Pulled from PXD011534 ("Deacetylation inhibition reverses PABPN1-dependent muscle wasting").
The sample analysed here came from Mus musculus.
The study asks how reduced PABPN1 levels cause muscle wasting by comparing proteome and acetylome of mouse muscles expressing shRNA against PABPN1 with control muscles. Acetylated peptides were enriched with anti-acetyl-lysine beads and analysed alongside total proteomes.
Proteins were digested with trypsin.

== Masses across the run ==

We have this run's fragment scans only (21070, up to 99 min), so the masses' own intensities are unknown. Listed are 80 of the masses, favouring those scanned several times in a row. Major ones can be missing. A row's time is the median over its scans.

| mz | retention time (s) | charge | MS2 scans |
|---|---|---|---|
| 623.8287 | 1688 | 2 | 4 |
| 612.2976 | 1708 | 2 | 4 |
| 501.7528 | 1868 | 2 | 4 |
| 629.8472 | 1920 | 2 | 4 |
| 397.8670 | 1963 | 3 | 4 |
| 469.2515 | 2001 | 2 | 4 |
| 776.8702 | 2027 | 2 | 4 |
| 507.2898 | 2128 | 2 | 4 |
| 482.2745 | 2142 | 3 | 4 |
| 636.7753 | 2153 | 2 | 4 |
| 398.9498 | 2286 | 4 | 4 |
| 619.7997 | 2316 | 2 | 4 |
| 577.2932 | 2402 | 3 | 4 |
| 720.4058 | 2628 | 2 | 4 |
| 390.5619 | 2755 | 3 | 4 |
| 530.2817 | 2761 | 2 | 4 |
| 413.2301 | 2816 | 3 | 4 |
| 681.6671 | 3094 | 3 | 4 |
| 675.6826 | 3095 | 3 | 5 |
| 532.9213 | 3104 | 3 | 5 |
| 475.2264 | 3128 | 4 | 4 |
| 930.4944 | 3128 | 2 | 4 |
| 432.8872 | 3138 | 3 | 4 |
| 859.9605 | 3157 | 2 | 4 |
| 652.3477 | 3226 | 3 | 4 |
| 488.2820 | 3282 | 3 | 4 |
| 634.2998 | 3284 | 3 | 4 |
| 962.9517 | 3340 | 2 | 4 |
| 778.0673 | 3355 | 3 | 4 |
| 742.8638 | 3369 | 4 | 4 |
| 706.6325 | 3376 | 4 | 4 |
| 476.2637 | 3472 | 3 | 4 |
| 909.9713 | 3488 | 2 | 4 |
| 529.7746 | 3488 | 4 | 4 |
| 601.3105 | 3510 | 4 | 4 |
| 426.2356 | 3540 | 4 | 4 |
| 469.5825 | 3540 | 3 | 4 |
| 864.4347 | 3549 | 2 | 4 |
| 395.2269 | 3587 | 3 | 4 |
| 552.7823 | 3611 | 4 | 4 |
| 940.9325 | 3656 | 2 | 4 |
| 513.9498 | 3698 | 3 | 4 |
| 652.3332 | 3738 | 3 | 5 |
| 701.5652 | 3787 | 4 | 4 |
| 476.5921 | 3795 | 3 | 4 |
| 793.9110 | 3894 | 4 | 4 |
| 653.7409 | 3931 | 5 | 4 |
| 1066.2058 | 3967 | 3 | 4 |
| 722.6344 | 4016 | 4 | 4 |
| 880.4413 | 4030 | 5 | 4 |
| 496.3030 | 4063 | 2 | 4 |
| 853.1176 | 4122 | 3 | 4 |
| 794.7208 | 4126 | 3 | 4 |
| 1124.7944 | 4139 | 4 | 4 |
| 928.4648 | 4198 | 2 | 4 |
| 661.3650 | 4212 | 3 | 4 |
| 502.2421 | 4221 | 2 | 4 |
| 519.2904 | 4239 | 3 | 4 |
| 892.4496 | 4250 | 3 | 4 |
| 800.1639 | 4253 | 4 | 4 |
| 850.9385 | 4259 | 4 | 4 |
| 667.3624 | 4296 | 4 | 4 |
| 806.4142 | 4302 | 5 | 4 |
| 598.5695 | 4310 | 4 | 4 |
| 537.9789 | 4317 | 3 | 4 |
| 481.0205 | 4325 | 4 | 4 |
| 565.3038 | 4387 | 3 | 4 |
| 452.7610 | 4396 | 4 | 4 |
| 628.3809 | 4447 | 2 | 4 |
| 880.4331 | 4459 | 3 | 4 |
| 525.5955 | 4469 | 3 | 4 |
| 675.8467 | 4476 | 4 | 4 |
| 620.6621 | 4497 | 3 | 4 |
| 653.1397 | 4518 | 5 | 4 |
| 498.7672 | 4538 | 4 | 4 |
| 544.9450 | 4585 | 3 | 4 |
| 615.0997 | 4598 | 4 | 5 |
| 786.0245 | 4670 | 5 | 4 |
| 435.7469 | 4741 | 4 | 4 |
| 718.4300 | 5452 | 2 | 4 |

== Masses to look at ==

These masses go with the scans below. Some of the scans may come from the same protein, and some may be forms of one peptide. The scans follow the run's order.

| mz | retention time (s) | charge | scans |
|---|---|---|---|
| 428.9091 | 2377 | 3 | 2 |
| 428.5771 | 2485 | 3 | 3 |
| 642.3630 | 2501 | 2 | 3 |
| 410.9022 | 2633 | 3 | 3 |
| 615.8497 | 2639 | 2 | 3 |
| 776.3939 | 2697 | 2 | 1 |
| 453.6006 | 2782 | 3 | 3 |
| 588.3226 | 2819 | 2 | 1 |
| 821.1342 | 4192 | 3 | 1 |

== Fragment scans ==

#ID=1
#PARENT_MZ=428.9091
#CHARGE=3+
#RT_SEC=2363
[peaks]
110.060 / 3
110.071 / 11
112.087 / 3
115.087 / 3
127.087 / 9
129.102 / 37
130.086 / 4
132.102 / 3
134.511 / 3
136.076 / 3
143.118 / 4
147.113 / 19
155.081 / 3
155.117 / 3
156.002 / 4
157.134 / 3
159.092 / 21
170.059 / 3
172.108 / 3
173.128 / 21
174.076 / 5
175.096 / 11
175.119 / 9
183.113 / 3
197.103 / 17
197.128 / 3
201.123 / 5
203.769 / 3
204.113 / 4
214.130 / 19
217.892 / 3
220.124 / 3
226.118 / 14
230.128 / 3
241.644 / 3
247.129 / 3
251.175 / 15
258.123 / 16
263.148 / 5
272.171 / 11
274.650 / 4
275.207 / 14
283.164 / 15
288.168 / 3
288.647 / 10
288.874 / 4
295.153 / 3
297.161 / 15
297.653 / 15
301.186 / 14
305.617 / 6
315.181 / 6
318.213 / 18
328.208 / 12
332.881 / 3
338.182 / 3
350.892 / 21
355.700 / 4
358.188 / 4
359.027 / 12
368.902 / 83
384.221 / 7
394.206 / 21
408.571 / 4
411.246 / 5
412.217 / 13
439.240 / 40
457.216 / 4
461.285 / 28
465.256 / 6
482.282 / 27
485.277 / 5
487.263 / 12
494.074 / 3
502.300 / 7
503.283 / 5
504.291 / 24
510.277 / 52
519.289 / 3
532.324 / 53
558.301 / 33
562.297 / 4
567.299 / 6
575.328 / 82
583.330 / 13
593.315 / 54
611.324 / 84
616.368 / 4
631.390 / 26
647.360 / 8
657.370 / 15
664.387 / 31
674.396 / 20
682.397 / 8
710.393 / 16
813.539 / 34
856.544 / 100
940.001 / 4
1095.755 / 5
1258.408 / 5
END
First choice: GRPQATVAWK(carb)K, 0.90
Matched peaks:
m/z 112.087: immonium R-17
m/z 129.102: y1-18
m/z 130.086: y1-17
m/z 147.113: y1
m/z 159.092: immonium W
m/z 173.128: int. TV-28
m/z 183.113: int. TV-18
m/z 197.103: b2-17
m/z 201.123: int. TV
m/z 214.130: b2
m/z 220.124: b4(2+)
m/z 226.118: int. PQ
m/z 230.128: int. AW-28
m/z 247.129: b5-17(2+)
m/z 258.123: int. AW
m/z 288.168: y4(2+)
m/z 297.161: b6-18(2+)
m/z 297.653: b6-17(2+)
m/z 301.186: y2-17
m/z 318.213: y2
m/z 355.700: b7(2+)
m/z 358.188: int. WK(carb)
m/z 411.246: a4
m/z 439.240: b4
m/z 482.282: a5
m/z 487.263: y3-17
m/z 504.291: y3
m/z 510.277: b5
m/z 558.301: y4-17
m/z 575.328: y4
m/z 583.330: a6
m/z 593.315: b6-18
m/z 611.324: b6
m/z 657.370: y5-17
m/z 674.396: y5
m/z 682.397: a7
m/z 710.393: b7

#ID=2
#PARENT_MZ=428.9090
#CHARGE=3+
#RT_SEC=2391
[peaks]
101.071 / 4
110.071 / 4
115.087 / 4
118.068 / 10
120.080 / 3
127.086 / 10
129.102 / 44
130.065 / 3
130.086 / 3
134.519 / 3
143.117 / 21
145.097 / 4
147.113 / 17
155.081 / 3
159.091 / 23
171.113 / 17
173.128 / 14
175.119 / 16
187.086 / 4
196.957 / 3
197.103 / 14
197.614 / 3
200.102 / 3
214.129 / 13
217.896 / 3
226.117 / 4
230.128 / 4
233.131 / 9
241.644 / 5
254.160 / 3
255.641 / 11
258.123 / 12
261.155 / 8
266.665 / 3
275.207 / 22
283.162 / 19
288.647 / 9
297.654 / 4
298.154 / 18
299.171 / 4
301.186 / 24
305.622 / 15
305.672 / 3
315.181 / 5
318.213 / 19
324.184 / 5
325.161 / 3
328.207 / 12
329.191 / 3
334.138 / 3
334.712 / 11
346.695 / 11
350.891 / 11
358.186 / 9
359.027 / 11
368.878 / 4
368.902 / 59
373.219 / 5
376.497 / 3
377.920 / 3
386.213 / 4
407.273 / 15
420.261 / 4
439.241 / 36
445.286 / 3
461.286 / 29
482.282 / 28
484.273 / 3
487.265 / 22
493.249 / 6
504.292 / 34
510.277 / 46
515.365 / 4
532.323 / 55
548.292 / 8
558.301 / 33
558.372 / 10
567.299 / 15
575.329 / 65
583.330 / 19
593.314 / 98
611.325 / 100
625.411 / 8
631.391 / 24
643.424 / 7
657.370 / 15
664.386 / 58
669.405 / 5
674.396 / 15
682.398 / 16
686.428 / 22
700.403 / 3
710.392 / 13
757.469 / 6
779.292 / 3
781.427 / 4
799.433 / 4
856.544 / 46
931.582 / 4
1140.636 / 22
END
Same precursor as scan 1 and at about the same time. Recurring here: that scan's b5, b6, b7, y1, y2, y3, y4 and y5.
First choice: GRPQATVAWK(carb)K, 0.90
Matched peaks:
m/z 101.071: immonium Q
m/z 129.102: y1-18
m/z 130.086: y1-17
m/z 143.117: int. VA-28
m/z 147.113: y1
m/z 159.091: immonium W
m/z 171.113: int. VA
m/z 197.103: b2-17
m/z 200.102: int. QA
m/z 214.129: b2
m/z 226.117: int. PQ
m/z 230.128: int. AW-28
m/z 254.160: int. RP
m/z 255.641: b5(2+)
m/z 258.123: int. AW
m/z 297.654: b6-17(2+)
m/z 301.186: y2-17
m/z 318.213: y2
m/z 329.191: y5-17(2+)
m/z 346.695: b7-18(2+)
m/z 358.186: int. WK(carb)
m/z 439.241: b4
m/z 482.282: a5
m/z 487.265: y3-17
m/z 493.249: b5-17
m/z 504.292: y3
m/z 510.277: b5
m/z 558.301: y4-17
m/z 575.329: y4
m/z 583.330: a6
m/z 593.314: b6-18
m/z 611.325: b6
m/z 657.370: y5-17
m/z 674.396: y5
m/z 682.398: a7
m/z 710.392: b7
m/z 781.427: b8

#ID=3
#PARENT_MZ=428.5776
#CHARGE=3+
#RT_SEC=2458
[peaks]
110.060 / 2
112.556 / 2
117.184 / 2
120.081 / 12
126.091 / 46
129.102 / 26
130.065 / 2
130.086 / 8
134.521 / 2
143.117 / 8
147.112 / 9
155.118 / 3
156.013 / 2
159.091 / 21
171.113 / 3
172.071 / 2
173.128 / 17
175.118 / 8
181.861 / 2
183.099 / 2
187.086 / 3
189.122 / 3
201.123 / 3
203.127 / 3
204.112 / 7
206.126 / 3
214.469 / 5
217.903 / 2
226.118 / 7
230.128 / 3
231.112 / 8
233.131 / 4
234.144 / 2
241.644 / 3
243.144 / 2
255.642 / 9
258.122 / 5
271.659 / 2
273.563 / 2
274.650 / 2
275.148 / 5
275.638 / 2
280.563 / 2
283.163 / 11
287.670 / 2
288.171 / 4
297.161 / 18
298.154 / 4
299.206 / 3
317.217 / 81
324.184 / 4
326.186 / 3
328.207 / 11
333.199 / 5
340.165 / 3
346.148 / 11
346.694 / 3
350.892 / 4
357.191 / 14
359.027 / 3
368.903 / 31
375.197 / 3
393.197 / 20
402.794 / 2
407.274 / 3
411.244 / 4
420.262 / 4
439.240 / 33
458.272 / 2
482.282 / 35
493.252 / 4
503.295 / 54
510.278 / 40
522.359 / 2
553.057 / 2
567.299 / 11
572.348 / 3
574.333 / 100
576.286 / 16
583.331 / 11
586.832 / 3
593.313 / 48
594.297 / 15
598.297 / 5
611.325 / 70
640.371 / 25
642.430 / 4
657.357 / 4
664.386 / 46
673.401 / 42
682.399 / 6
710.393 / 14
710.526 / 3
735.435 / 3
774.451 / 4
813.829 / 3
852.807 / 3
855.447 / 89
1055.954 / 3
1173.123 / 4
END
Compared with scan 2, the neutral mass is about 0.99 Da lighter. Shared peaks include that scan's b4, b5, b5(2+), b6, b7 and y1. Moved by the same mass: scan 2's y2 to 317.217, y3 to 503.295, y4 to 574.333, y5 to 673.401.
First choice: GRPQATVAWK(ac)K, 0.98
Matched peaks:
m/z 126.091: immonium K(ac)-17
m/z 129.102: y1-18
m/z 130.086: y1-17
m/z 143.117: immonium K(ac)
m/z 147.112: y1
m/z 159.091: immonium W
m/z 171.113: int. VA
m/z 173.128: int. TV-28
m/z 201.123: int. TV
m/z 226.118: int. PQ
m/z 230.128: int. AW-28
m/z 255.642: b5(2+)
m/z 258.122: int. AW
m/z 287.670: y4(2+)
m/z 297.161: b6-18(2+)
m/z 299.206: y2-18
m/z 317.217: y2
m/z 346.694: b7-18(2+)
m/z 357.191: int. WK(ac)
m/z 411.244: a4
m/z 439.240: b4
m/z 482.282: a5
m/z 493.252: b5-17
m/z 503.295: y3
m/z 510.278: b5
m/z 574.333: y4
m/z 583.331: a6
m/z 593.313: b6-18
m/z 594.297: b6-17
m/z 611.325: b6
m/z 673.401: y5
m/z 682.399: a7
m/z 710.393: b7
m/z 774.451: y6

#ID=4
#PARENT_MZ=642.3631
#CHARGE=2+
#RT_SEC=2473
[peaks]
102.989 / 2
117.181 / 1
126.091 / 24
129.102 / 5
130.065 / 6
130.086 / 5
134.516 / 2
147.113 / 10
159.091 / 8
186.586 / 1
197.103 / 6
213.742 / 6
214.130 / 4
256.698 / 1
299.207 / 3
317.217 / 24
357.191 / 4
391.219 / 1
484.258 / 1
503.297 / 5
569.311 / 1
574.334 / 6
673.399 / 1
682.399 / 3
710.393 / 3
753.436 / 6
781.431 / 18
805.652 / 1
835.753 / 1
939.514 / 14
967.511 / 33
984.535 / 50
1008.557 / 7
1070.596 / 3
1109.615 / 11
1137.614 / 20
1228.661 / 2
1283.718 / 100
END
Same neutral mass as scan 3, at another charge and at about the same time. Recurring here: scan 3's b7, y1, y2, y3, y4 and y5.
First choice: GRPQATVAWK(ac)K, 0.99
Matched peaks:
m/z 126.091: immonium K(ac)-17
m/z 129.102: y1-18
m/z 130.086: y1-17
m/z 147.113: y1
m/z 159.091: immonium W
m/z 197.103: b2-17
m/z 214.130: b2
m/z 299.207: y2-18
m/z 317.217: y2
m/z 357.191: int. VAW
m/z 391.219: b8(2+)
m/z 484.258: b9(2+)
m/z 503.297: y3
m/z 569.311: b10(2+)
m/z 574.334: y4
m/z 673.399: y5
m/z 682.399: a7
m/z 710.393: b7
m/z 753.436: a8
m/z 781.431: b8
m/z 939.514: a9
m/z 967.511: b9
m/z 1070.596: y9
m/z 1109.615: a10
m/z 1137.614: b10
m/z 1283.718: precursor

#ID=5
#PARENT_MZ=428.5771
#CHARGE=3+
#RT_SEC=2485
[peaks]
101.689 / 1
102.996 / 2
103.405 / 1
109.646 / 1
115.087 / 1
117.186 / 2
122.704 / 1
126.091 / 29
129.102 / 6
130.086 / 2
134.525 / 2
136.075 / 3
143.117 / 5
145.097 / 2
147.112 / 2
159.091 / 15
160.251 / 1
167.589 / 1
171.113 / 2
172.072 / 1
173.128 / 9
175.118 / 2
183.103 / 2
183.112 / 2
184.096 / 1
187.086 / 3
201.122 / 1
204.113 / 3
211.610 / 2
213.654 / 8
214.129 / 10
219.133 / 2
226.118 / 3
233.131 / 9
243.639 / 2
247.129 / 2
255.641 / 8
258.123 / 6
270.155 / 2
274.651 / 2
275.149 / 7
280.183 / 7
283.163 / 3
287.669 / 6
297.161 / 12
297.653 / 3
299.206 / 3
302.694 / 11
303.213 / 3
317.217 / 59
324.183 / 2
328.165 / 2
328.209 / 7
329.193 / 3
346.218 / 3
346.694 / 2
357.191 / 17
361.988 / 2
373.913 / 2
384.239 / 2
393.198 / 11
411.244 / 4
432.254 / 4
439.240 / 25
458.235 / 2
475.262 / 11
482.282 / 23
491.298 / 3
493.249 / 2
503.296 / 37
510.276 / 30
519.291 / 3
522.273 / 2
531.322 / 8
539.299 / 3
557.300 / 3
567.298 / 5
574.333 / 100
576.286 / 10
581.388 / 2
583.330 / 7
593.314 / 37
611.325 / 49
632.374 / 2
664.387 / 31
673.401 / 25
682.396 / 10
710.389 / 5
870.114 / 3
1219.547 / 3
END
The same precursor as scan 3 and at about the same time. The peaks in common include scan 3's b6, b7, y1, y2, y3, y4, y4(2+) and y5.
First choice: GRPQATVAWK(ac)K, 0.98
Matched peaks:
m/z 126.091: immonium K(ac)-17
m/z 129.102: y1-18
m/z 130.086: y1-17
m/z 143.117: immonium K(ac)
m/z 147.112: y1
m/z 159.091: immonium W
m/z 171.113: int. VA
m/z 173.128: int. TV-28
m/z 183.112: int. TV-18
m/z 201.122: int. TV
m/z 211.610: b4-17(2+)
m/z 214.129: b2
m/z 226.118: int. PQ
m/z 243.639: y3-17(2+)
m/z 247.129: b5-17(2+)
m/z 255.641: b5(2+)
m/z 258.123: int. AW
m/z 287.669: y4(2+)
m/z 297.161: b6-18(2+)
m/z 297.653: b6-17(2+)
m/z 299.206: y2-18
m/z 317.217: y2
m/z 329.193: int. WK(ac)-28
m/z 346.694: b7-18(2+)
m/z 357.191: int. WK(ac)
m/z 411.244: a4
m/z 439.240: b4
m/z 458.235: int. TVAW
m/z 482.282: a5
m/z 493.249: b5-17
m/z 503.296: y3
m/z 510.276: b5
m/z 574.333: y4
m/z 583.330: a6
m/z 593.314: b6-18
m/z 611.325: b6
m/z 673.401: y5
m/z 682.396: a7
m/z 710.389: b7

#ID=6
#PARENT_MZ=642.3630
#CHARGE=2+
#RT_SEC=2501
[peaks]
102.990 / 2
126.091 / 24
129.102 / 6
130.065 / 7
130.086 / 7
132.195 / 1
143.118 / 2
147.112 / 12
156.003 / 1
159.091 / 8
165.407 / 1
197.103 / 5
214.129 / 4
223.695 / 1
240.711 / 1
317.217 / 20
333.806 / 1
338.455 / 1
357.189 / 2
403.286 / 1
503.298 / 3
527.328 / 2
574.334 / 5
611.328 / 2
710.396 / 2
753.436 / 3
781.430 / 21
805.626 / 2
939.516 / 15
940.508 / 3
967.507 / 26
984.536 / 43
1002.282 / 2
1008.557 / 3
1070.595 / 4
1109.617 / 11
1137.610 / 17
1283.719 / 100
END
The same precursor as scan 4 and at about the same time. The peaks in common include that scan's b8, b9, b10, y1, y2, y3, y4 and y9.
First choice: GRPQATVAWK(ac)K, 0.99
Matched peaks:
m/z 126.091: immonium K(ac)-17
m/z 129.102: y1-18
m/z 130.086: y1-17
m/z 143.118: immonium K(ac)
m/z 147.112: y1
m/z 159.091: immonium W
m/z 197.103: b2-17
m/z 214.129: b2
m/z 317.217: y2
m/z 357.189: int. VAW
m/z 503.298: y3
m/z 574.334: y4
m/z 611.328: b6
m/z 710.396: b7
m/z 753.436: a8
m/z 781.430: b8
m/z 939.516: a9
m/z 967.507: b9
m/z 1070.595: y9
m/z 1109.617: a10
m/z 1137.610: b10
m/z 1283.719: precursor

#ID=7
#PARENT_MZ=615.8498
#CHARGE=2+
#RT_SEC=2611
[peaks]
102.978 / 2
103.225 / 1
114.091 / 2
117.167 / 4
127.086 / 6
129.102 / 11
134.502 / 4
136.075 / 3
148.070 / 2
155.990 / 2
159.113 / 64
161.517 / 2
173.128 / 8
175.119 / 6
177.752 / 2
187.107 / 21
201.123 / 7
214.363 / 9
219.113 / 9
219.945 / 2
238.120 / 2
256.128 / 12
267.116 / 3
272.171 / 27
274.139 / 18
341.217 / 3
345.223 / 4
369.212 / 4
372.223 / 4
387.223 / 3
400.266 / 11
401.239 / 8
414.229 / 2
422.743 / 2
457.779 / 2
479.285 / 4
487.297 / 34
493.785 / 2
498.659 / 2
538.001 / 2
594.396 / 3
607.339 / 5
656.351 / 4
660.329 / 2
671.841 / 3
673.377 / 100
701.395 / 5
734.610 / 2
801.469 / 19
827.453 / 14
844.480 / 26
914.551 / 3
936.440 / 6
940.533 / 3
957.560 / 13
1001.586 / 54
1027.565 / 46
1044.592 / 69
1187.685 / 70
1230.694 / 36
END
First choice: SVSLK(carb)WSKPR, 0.90
Matched peaks:
m/z 159.113: a2
m/z 173.128: int. SL-28
m/z 175.119: y1
m/z 187.107: b2
m/z 201.123: int. SL
m/z 256.128: b3-18
m/z 272.171: y2
m/z 274.139: b3
m/z 369.212: b4-18
m/z 372.223: int. SLK(carb)
m/z 387.223: b4
m/z 400.266: y3
m/z 414.229: y6-17(2+)
m/z 422.743: y6(2+)
m/z 479.285: y7(2+)
m/z 487.297: y4
m/z 607.339: precursor-17(2+)
m/z 656.351: y5-17
m/z 673.377: y5
m/z 827.453: y6-17
m/z 844.480: y6
m/z 940.533: y7-17
m/z 957.560: y7
m/z 1027.565: y8-17
m/z 1044.592: y8
m/z 1230.694: precursor

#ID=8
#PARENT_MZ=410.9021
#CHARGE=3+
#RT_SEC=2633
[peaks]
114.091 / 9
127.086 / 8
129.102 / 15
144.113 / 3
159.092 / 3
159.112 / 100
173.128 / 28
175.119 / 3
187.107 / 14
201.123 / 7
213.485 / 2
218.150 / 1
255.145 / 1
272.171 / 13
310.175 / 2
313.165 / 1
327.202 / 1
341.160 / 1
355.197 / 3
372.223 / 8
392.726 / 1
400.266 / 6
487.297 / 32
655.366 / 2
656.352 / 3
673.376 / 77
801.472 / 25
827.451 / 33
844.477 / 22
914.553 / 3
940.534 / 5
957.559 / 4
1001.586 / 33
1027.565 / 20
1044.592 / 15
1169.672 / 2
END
Same neutral mass as scan 7, at another charge and at about the same time. Shared peaks include scan 7's y1, y2, y3, y4, y5, y6, y7 and y8.
First choice: SVSLK(carb)WSKPR, 0.85
Matched peaks:
m/z 159.092: immonium W
m/z 159.112: a2
m/z 173.128: int. SL-28
m/z 175.119: y1
m/z 187.107: b2
m/z 201.123: int. SL
m/z 255.145: y2-17
m/z 272.171: y2
m/z 372.223: int. SLK(carb)
m/z 400.266: y3
m/z 487.297: y4
m/z 655.366: y5-18
m/z 656.352: y5-17
m/z 673.376: y5
m/z 827.451: y6-17
m/z 844.477: y6
m/z 940.534: y7-17
m/z 957.559: y7
m/z 1027.565: y8-17
m/z 1044.592: y8

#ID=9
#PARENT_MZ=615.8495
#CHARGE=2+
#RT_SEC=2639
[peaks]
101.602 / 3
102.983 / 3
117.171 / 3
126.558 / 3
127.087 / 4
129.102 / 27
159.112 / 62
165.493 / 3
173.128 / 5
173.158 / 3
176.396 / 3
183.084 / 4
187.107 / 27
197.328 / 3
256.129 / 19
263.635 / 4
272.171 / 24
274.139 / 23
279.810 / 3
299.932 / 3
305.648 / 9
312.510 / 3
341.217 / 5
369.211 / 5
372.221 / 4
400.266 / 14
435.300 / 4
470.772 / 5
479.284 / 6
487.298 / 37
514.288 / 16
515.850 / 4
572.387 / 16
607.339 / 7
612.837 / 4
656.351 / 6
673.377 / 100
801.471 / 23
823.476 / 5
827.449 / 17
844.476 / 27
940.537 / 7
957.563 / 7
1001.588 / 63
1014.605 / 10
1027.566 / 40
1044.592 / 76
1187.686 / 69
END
The same neutral mass as scan 8, at another charge and at about the same time. The peaks in common include that scan's b2, y2, y3, y4, y5, y6, y7 and y8.
First choice: SVSLK(carb)WSKPR, 0.90
Matched peaks:
m/z 159.112: a2
m/z 187.107: b2
m/z 256.129: b3-18
m/z 272.171: y2
m/z 274.139: b3
m/z 369.211: b4-18
m/z 372.221: int. SLK(carb)
m/z 400.266: y3
m/z 470.772: y7-17(2+)
m/z 479.284: y7(2+)
m/z 487.298: y4
m/z 514.288: y8-17(2+)
m/z 607.339: precursor-17(2+)
m/z 656.351: y5-17
m/z 673.377: y5
m/z 827.449: y6-17
m/z 844.476: y6
m/z 940.537: y7-17
m/z 957.563: y7
m/z 1027.566: y8-17
m/z 1044.592: y8

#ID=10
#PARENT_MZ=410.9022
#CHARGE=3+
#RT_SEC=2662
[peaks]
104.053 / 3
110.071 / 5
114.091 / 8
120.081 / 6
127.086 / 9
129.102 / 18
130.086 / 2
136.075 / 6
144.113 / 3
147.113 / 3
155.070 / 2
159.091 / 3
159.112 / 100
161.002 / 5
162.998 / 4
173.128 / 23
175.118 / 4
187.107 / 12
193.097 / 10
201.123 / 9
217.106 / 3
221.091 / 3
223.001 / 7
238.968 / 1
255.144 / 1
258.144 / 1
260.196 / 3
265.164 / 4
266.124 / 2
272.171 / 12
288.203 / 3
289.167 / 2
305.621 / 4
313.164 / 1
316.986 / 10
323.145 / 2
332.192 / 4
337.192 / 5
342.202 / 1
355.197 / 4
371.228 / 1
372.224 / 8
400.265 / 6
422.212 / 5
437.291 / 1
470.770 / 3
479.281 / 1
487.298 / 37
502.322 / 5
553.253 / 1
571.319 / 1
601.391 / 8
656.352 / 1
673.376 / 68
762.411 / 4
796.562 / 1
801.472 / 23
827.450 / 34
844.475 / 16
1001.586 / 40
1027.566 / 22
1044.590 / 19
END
The same neutral mass as scan 7, at another charge. The peaks in common include scan 7's y1, y2, y3, y4, y5, y6, y7(2+) and y8.
First choice: SVSLK(carb)WSKPR, 0.90
Matched peaks:
m/z 159.091: immonium W
m/z 159.112: a2
m/z 173.128: int. SL-28
m/z 175.118: y1
m/z 187.107: b2
m/z 201.123: int. SL
m/z 255.144: y2-17
m/z 272.171: y2
m/z 337.192: y5(2+)
m/z 372.224: int. SLK(carb)
m/z 400.265: y3
m/z 470.770: y7-17(2+)
m/z 479.281: y7(2+)
m/z 487.298: y4
m/z 656.352: y5-17
m/z 673.376: y5
m/z 827.450: y6-17
m/z 844.475: y6
m/z 1027.566: y8-17
m/z 1044.590: y8

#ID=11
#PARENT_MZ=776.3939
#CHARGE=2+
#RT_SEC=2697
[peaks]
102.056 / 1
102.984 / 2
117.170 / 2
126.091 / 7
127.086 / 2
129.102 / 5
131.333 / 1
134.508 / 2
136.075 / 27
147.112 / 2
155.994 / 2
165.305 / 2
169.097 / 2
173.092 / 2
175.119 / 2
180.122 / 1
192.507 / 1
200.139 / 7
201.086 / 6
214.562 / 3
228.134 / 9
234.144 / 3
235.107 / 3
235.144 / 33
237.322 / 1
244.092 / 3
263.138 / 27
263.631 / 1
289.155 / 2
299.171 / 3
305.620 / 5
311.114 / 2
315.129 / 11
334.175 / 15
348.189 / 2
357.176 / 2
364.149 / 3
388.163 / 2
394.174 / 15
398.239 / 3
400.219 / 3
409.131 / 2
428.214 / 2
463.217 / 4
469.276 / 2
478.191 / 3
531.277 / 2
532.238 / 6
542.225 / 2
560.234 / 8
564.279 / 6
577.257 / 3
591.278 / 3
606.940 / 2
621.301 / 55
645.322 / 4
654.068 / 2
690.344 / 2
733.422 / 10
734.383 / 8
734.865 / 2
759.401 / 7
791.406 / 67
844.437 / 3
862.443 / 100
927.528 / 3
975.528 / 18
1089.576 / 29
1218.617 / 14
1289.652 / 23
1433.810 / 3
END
First choice: VYAENIAGIGK(ac)C(cam)SK, 0.99
Matched peaks:
m/z 102.056: immonium E
m/z 126.091: immonium K(ac)-17
m/z 129.102: y1-18
m/z 136.075: immonium Y
m/z 147.112: y1
m/z 173.092: int. AE-28
m/z 200.139: int. NI-28
m/z 201.086: int. AE
m/z 228.134: int. NI
m/z 234.144: y2
m/z 235.107: int. YA
m/z 235.144: a2
m/z 244.092: int. EN
m/z 263.138: b2
m/z 299.171: int. NIA
m/z 315.129: int. AEN
m/z 334.175: b3
m/z 357.176: int. ENI
m/z 364.149: int. YAE
m/z 388.163: int. GK(ac)C(cam)
m/z 394.174: y3
m/z 398.239: int. GIGK(ac)
m/z 428.214: int. AENI
m/z 463.217: b4
m/z 478.191: int. YAEN
m/z 560.234: b5-17
m/z 564.279: y4
m/z 577.257: b5
m/z 621.301: y5
m/z 645.322: y12(2+)
m/z 690.344: b6
m/z 734.383: y6
m/z 791.406: y7
m/z 844.437: y8-18
m/z 862.443: y8
m/z 975.528: y9
m/z 1089.576: y10
m/z 1218.617: y11
m/z 1289.652: y12

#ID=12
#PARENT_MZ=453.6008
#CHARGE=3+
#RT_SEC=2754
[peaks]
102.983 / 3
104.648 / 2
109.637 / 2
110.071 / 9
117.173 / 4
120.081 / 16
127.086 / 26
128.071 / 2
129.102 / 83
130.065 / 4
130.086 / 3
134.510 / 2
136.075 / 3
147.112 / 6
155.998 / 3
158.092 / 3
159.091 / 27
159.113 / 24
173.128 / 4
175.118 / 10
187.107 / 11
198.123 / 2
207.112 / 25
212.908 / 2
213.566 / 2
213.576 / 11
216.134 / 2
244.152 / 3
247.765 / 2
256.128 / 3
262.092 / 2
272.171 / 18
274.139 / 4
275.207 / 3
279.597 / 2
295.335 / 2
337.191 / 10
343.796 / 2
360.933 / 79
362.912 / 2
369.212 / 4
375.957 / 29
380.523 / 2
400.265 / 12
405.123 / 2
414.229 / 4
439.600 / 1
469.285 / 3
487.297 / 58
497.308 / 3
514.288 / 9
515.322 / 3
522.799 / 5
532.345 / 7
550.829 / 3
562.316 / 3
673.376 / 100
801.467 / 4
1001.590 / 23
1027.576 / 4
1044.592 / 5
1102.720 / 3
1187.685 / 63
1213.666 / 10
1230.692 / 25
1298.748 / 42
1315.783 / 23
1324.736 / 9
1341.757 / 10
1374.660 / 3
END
First choice: KSVSLK(ac)WSKPR at M+1, 0.90; K(ac)SVSLKWSKPR at M+1, 0.10
Matched peaks for the leading candidate:
m/z 158.092: y1-17
m/z 159.091: immonium W
m/z 175.118: y1
m/z 198.123: b2-18
m/z 216.134: b2
m/z 244.152: y4(2+)
m/z 256.128: int. SVS-18
m/z 272.171: y2
m/z 274.139: int. SVS
m/z 337.191: y5(2+)
m/z 400.265: y3
m/z 469.285: y4-18
m/z 487.297: y4
m/z 497.308: b5-18
m/z 515.322: b5
m/z 673.376: y5

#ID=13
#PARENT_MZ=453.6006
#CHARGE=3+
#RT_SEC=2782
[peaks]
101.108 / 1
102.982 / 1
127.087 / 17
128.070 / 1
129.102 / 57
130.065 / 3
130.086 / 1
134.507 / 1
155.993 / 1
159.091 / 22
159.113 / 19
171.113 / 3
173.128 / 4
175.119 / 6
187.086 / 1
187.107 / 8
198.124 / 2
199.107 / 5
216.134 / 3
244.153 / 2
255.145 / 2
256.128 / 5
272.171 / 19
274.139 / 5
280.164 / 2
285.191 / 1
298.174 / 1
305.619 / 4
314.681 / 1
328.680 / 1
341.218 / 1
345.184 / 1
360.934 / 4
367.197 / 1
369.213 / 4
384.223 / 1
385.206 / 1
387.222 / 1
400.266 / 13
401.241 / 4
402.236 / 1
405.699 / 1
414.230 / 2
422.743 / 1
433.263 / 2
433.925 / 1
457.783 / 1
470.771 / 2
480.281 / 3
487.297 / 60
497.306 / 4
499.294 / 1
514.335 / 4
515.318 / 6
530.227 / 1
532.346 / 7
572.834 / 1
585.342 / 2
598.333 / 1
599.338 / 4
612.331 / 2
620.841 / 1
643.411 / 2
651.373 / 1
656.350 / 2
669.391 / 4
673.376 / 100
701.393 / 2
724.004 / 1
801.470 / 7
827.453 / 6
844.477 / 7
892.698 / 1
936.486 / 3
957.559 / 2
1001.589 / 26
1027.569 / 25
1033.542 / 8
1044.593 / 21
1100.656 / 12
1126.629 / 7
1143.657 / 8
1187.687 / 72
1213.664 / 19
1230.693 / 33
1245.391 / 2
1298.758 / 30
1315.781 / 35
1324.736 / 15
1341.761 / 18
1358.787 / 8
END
Against scan 7, this peptide measures about 128.09 Da heavier. Shared peaks include that scan's y2, y3, y4, y5, y6, y6(2+), y7 and y8. Moved by the same mass: that scan's b3 to 402.236 (b4 here), b4 to 515.318 (b5 here).
First choice: KSVSLK(carb)WSKPR, 0.90
Matched peaks:
m/z 101.108: a1
m/z 159.091: immonium W
m/z 159.113: int. SV-28
m/z 175.119: y1
m/z 187.107: int. SV
m/z 198.124: b2-18
m/z 199.107: b2-17
m/z 216.134: b2
m/z 244.153: y4(2+)
m/z 255.145: y2-17
m/z 256.128: int. SVS-18
m/z 272.171: y2
m/z 274.139: int. SVS
m/z 285.191: int. LK(carb)
m/z 298.174: b3-17
m/z 328.680: y5-17(2+)
m/z 384.223: b4-18
m/z 385.206: b4-17
m/z 387.222: int. SVSL
m/z 400.266: y3
m/z 402.236: b4
m/z 414.230: y6-17(2+)
m/z 422.743: y6(2+)
m/z 470.771: y7-17(2+)
m/z 487.297: y4
m/z 497.306: b5-18
m/z 515.318: b5
m/z 656.350: y5-17
m/z 669.391: b6-17
m/z 673.376: y5
m/z 827.453: y6-17
m/z 844.477: y6
m/z 957.559: y7
m/z 1027.569: y8-17
m/z 1044.593: y8
m/z 1126.629: y9-17
m/z 1143.657: y9
m/z 1213.664: y10-17
m/z 1230.693: y10
m/z 1358.787: precursor

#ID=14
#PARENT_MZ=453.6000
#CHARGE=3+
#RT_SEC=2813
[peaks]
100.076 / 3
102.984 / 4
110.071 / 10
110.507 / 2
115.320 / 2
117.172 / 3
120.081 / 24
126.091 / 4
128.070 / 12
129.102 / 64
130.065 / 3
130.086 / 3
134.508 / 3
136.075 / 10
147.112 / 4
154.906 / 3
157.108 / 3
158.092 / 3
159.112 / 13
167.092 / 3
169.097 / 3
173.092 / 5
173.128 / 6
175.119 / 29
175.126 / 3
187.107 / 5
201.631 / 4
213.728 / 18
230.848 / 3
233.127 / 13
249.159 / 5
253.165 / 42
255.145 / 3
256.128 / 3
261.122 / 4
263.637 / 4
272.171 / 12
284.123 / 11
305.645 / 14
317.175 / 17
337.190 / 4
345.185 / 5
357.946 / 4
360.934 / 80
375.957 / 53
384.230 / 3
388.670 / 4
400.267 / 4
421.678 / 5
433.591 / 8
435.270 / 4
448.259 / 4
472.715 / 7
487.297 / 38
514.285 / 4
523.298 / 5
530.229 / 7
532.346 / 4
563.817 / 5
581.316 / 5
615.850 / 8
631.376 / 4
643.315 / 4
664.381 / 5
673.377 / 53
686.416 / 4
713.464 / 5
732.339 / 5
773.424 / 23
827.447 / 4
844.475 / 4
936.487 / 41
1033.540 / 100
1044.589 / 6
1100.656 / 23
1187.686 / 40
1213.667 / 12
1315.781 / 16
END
The same precursor as scan 13. Shared peaks include that scan's y1, y2, y3, y4, y5, y6 and y8.
First choice: KSVSLK(carb)WSKPR, 0.90
Matched peaks:
m/z 157.108: y1-18
m/z 158.092: y1-17
m/z 175.119: y1
m/z 249.159: b5-18(2+)
m/z 255.145: y2-17
m/z 272.171: y2
m/z 337.190: y5(2+)
m/z 400.267: y3
m/z 487.297: y4
m/z 514.285: y8-17(2+)
m/z 563.817: y9-17(2+)
m/z 615.850: y10(2+)
m/z 673.377: y5
m/z 686.416: b6
m/z 827.447: y6-17
m/z 844.475: y6
m/z 1044.589: y8
m/z 1213.667: y10-17

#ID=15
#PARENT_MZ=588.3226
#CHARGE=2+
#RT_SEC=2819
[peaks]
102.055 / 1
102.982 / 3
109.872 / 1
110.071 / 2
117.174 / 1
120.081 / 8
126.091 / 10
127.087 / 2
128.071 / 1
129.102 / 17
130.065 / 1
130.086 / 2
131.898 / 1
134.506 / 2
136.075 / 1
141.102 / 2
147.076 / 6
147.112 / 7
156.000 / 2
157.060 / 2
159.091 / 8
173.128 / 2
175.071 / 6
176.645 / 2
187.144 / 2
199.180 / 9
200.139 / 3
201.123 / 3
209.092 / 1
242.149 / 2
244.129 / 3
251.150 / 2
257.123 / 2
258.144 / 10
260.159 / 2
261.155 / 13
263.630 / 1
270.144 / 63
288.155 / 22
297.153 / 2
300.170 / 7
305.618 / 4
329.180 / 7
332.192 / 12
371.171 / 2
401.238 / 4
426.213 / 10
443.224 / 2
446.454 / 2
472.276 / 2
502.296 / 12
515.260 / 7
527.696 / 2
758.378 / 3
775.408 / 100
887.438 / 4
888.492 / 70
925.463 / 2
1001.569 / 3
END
First choice: SSILWSK(ac)ANK, 0.99
Matched peaks:
m/z 126.091: immonium K(ac)-17
m/z 129.102: y1-18
m/z 130.086: y1-17
m/z 147.076: a2
m/z 147.112: y1
m/z 157.060: b2-18
m/z 159.091: immonium W
m/z 173.128: int. SI-28
m/z 175.071: b2
m/z 201.123: int. SI
m/z 242.149: int. K(ac)A
m/z 244.129: y2-17
m/z 258.144: int. SK(ac)
m/z 260.159: a3
m/z 261.155: y2
m/z 270.144: b3-18
m/z 288.155: b3
m/z 300.170: int. LW
m/z 329.180: int. SK(ac)A
m/z 332.192: y3
m/z 401.238: b4
m/z 443.224: int. SK(ac)AN
m/z 502.296: y4
m/z 515.260: int. WSK(ac)A
m/z 758.378: y6-17
m/z 775.408: y6
m/z 888.492: y7
m/z 1001.569: y8

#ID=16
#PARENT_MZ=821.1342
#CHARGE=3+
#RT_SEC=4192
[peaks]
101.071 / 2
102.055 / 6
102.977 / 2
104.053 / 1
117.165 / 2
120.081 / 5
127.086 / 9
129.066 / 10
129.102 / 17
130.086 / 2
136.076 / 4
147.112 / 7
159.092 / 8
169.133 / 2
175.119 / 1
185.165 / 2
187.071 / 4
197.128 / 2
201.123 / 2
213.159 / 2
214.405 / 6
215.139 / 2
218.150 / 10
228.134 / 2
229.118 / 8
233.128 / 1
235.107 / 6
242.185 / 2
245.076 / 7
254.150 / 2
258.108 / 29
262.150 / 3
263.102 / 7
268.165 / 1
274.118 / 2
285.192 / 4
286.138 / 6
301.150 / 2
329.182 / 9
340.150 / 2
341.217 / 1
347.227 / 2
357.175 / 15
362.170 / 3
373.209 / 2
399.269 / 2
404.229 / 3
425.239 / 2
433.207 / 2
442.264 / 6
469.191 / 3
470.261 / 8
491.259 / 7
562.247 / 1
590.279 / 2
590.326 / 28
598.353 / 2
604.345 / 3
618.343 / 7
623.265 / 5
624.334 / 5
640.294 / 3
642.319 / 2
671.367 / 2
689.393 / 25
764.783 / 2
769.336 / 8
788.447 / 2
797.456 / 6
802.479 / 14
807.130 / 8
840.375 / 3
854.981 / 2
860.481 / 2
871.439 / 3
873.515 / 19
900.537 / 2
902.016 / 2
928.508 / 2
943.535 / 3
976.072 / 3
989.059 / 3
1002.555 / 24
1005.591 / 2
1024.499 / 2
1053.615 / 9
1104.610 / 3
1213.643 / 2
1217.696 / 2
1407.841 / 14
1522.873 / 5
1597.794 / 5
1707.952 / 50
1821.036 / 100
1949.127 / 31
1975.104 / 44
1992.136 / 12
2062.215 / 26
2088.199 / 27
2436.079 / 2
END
First choice: AGEVLK(ac)INADIAGRPLPVISWAK at M+1, 0.95
Matched peaks:
m/z 101.071: a2
m/z 102.055: immonium E
m/z 129.066: b2
m/z 129.102: y1-18
m/z 130.086: y1-17
m/z 147.112: y1
m/z 159.092: immonium W
m/z 201.123: y2-17
m/z 218.150: y2
m/z 258.108: b3
m/z 286.138: int. GEV
m/z 329.182: a4
m/z 357.175: b4
m/z 404.229: y3
m/z 442.264: a5
m/z 470.261: b5
m/z 491.259: y4
m/z 604.345: y5
m/z 788.447: y15-18(2+)
m/z 797.456: y15(2+)
m/z 902.016: y17-18(2+)
m/z 1407.841: y13
m/z 1522.873: y14
m/z 1707.952: y16
m/z 1821.036: y17

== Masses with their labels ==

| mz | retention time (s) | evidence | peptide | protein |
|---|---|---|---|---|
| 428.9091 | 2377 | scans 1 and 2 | GRPQATVAWK(carb)K | Ttn |
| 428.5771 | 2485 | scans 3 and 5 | GRPQATVAWK(ac)K | Ttn |
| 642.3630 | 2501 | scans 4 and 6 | GRPQATVAWK(ac)K | Ttn |
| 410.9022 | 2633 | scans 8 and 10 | SVSLK(carb)WSKPR | Ttn |
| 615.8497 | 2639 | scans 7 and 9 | SVSLK(carb)WSKPR | Ttn |
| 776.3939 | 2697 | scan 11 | VYAENIAGIGK(ac)C(cam)SK | Ttn |
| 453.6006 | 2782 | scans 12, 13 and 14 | KSVSLK(ac)WSKPR at M+1 (site uncertain) | Ttn |
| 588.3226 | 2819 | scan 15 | SSILWSK(ac)ANK | Ttn |
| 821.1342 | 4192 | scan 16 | AGEVLK(ac)INADIAGRPLPVISWAK at M+1 | Ttn |

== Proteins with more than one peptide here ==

- Scans 1, 2, 3, 4, 5, 6, 7, 8, 9, 10, 11, 12, 13, 14, 15 and 16: 6 peptides of Titin (Ttn, A2ASS6). These scans cover residues 27209-27219, 27418-27427, 27450-27463, 27488-27498 and 27592-27614 of its 35213 residues.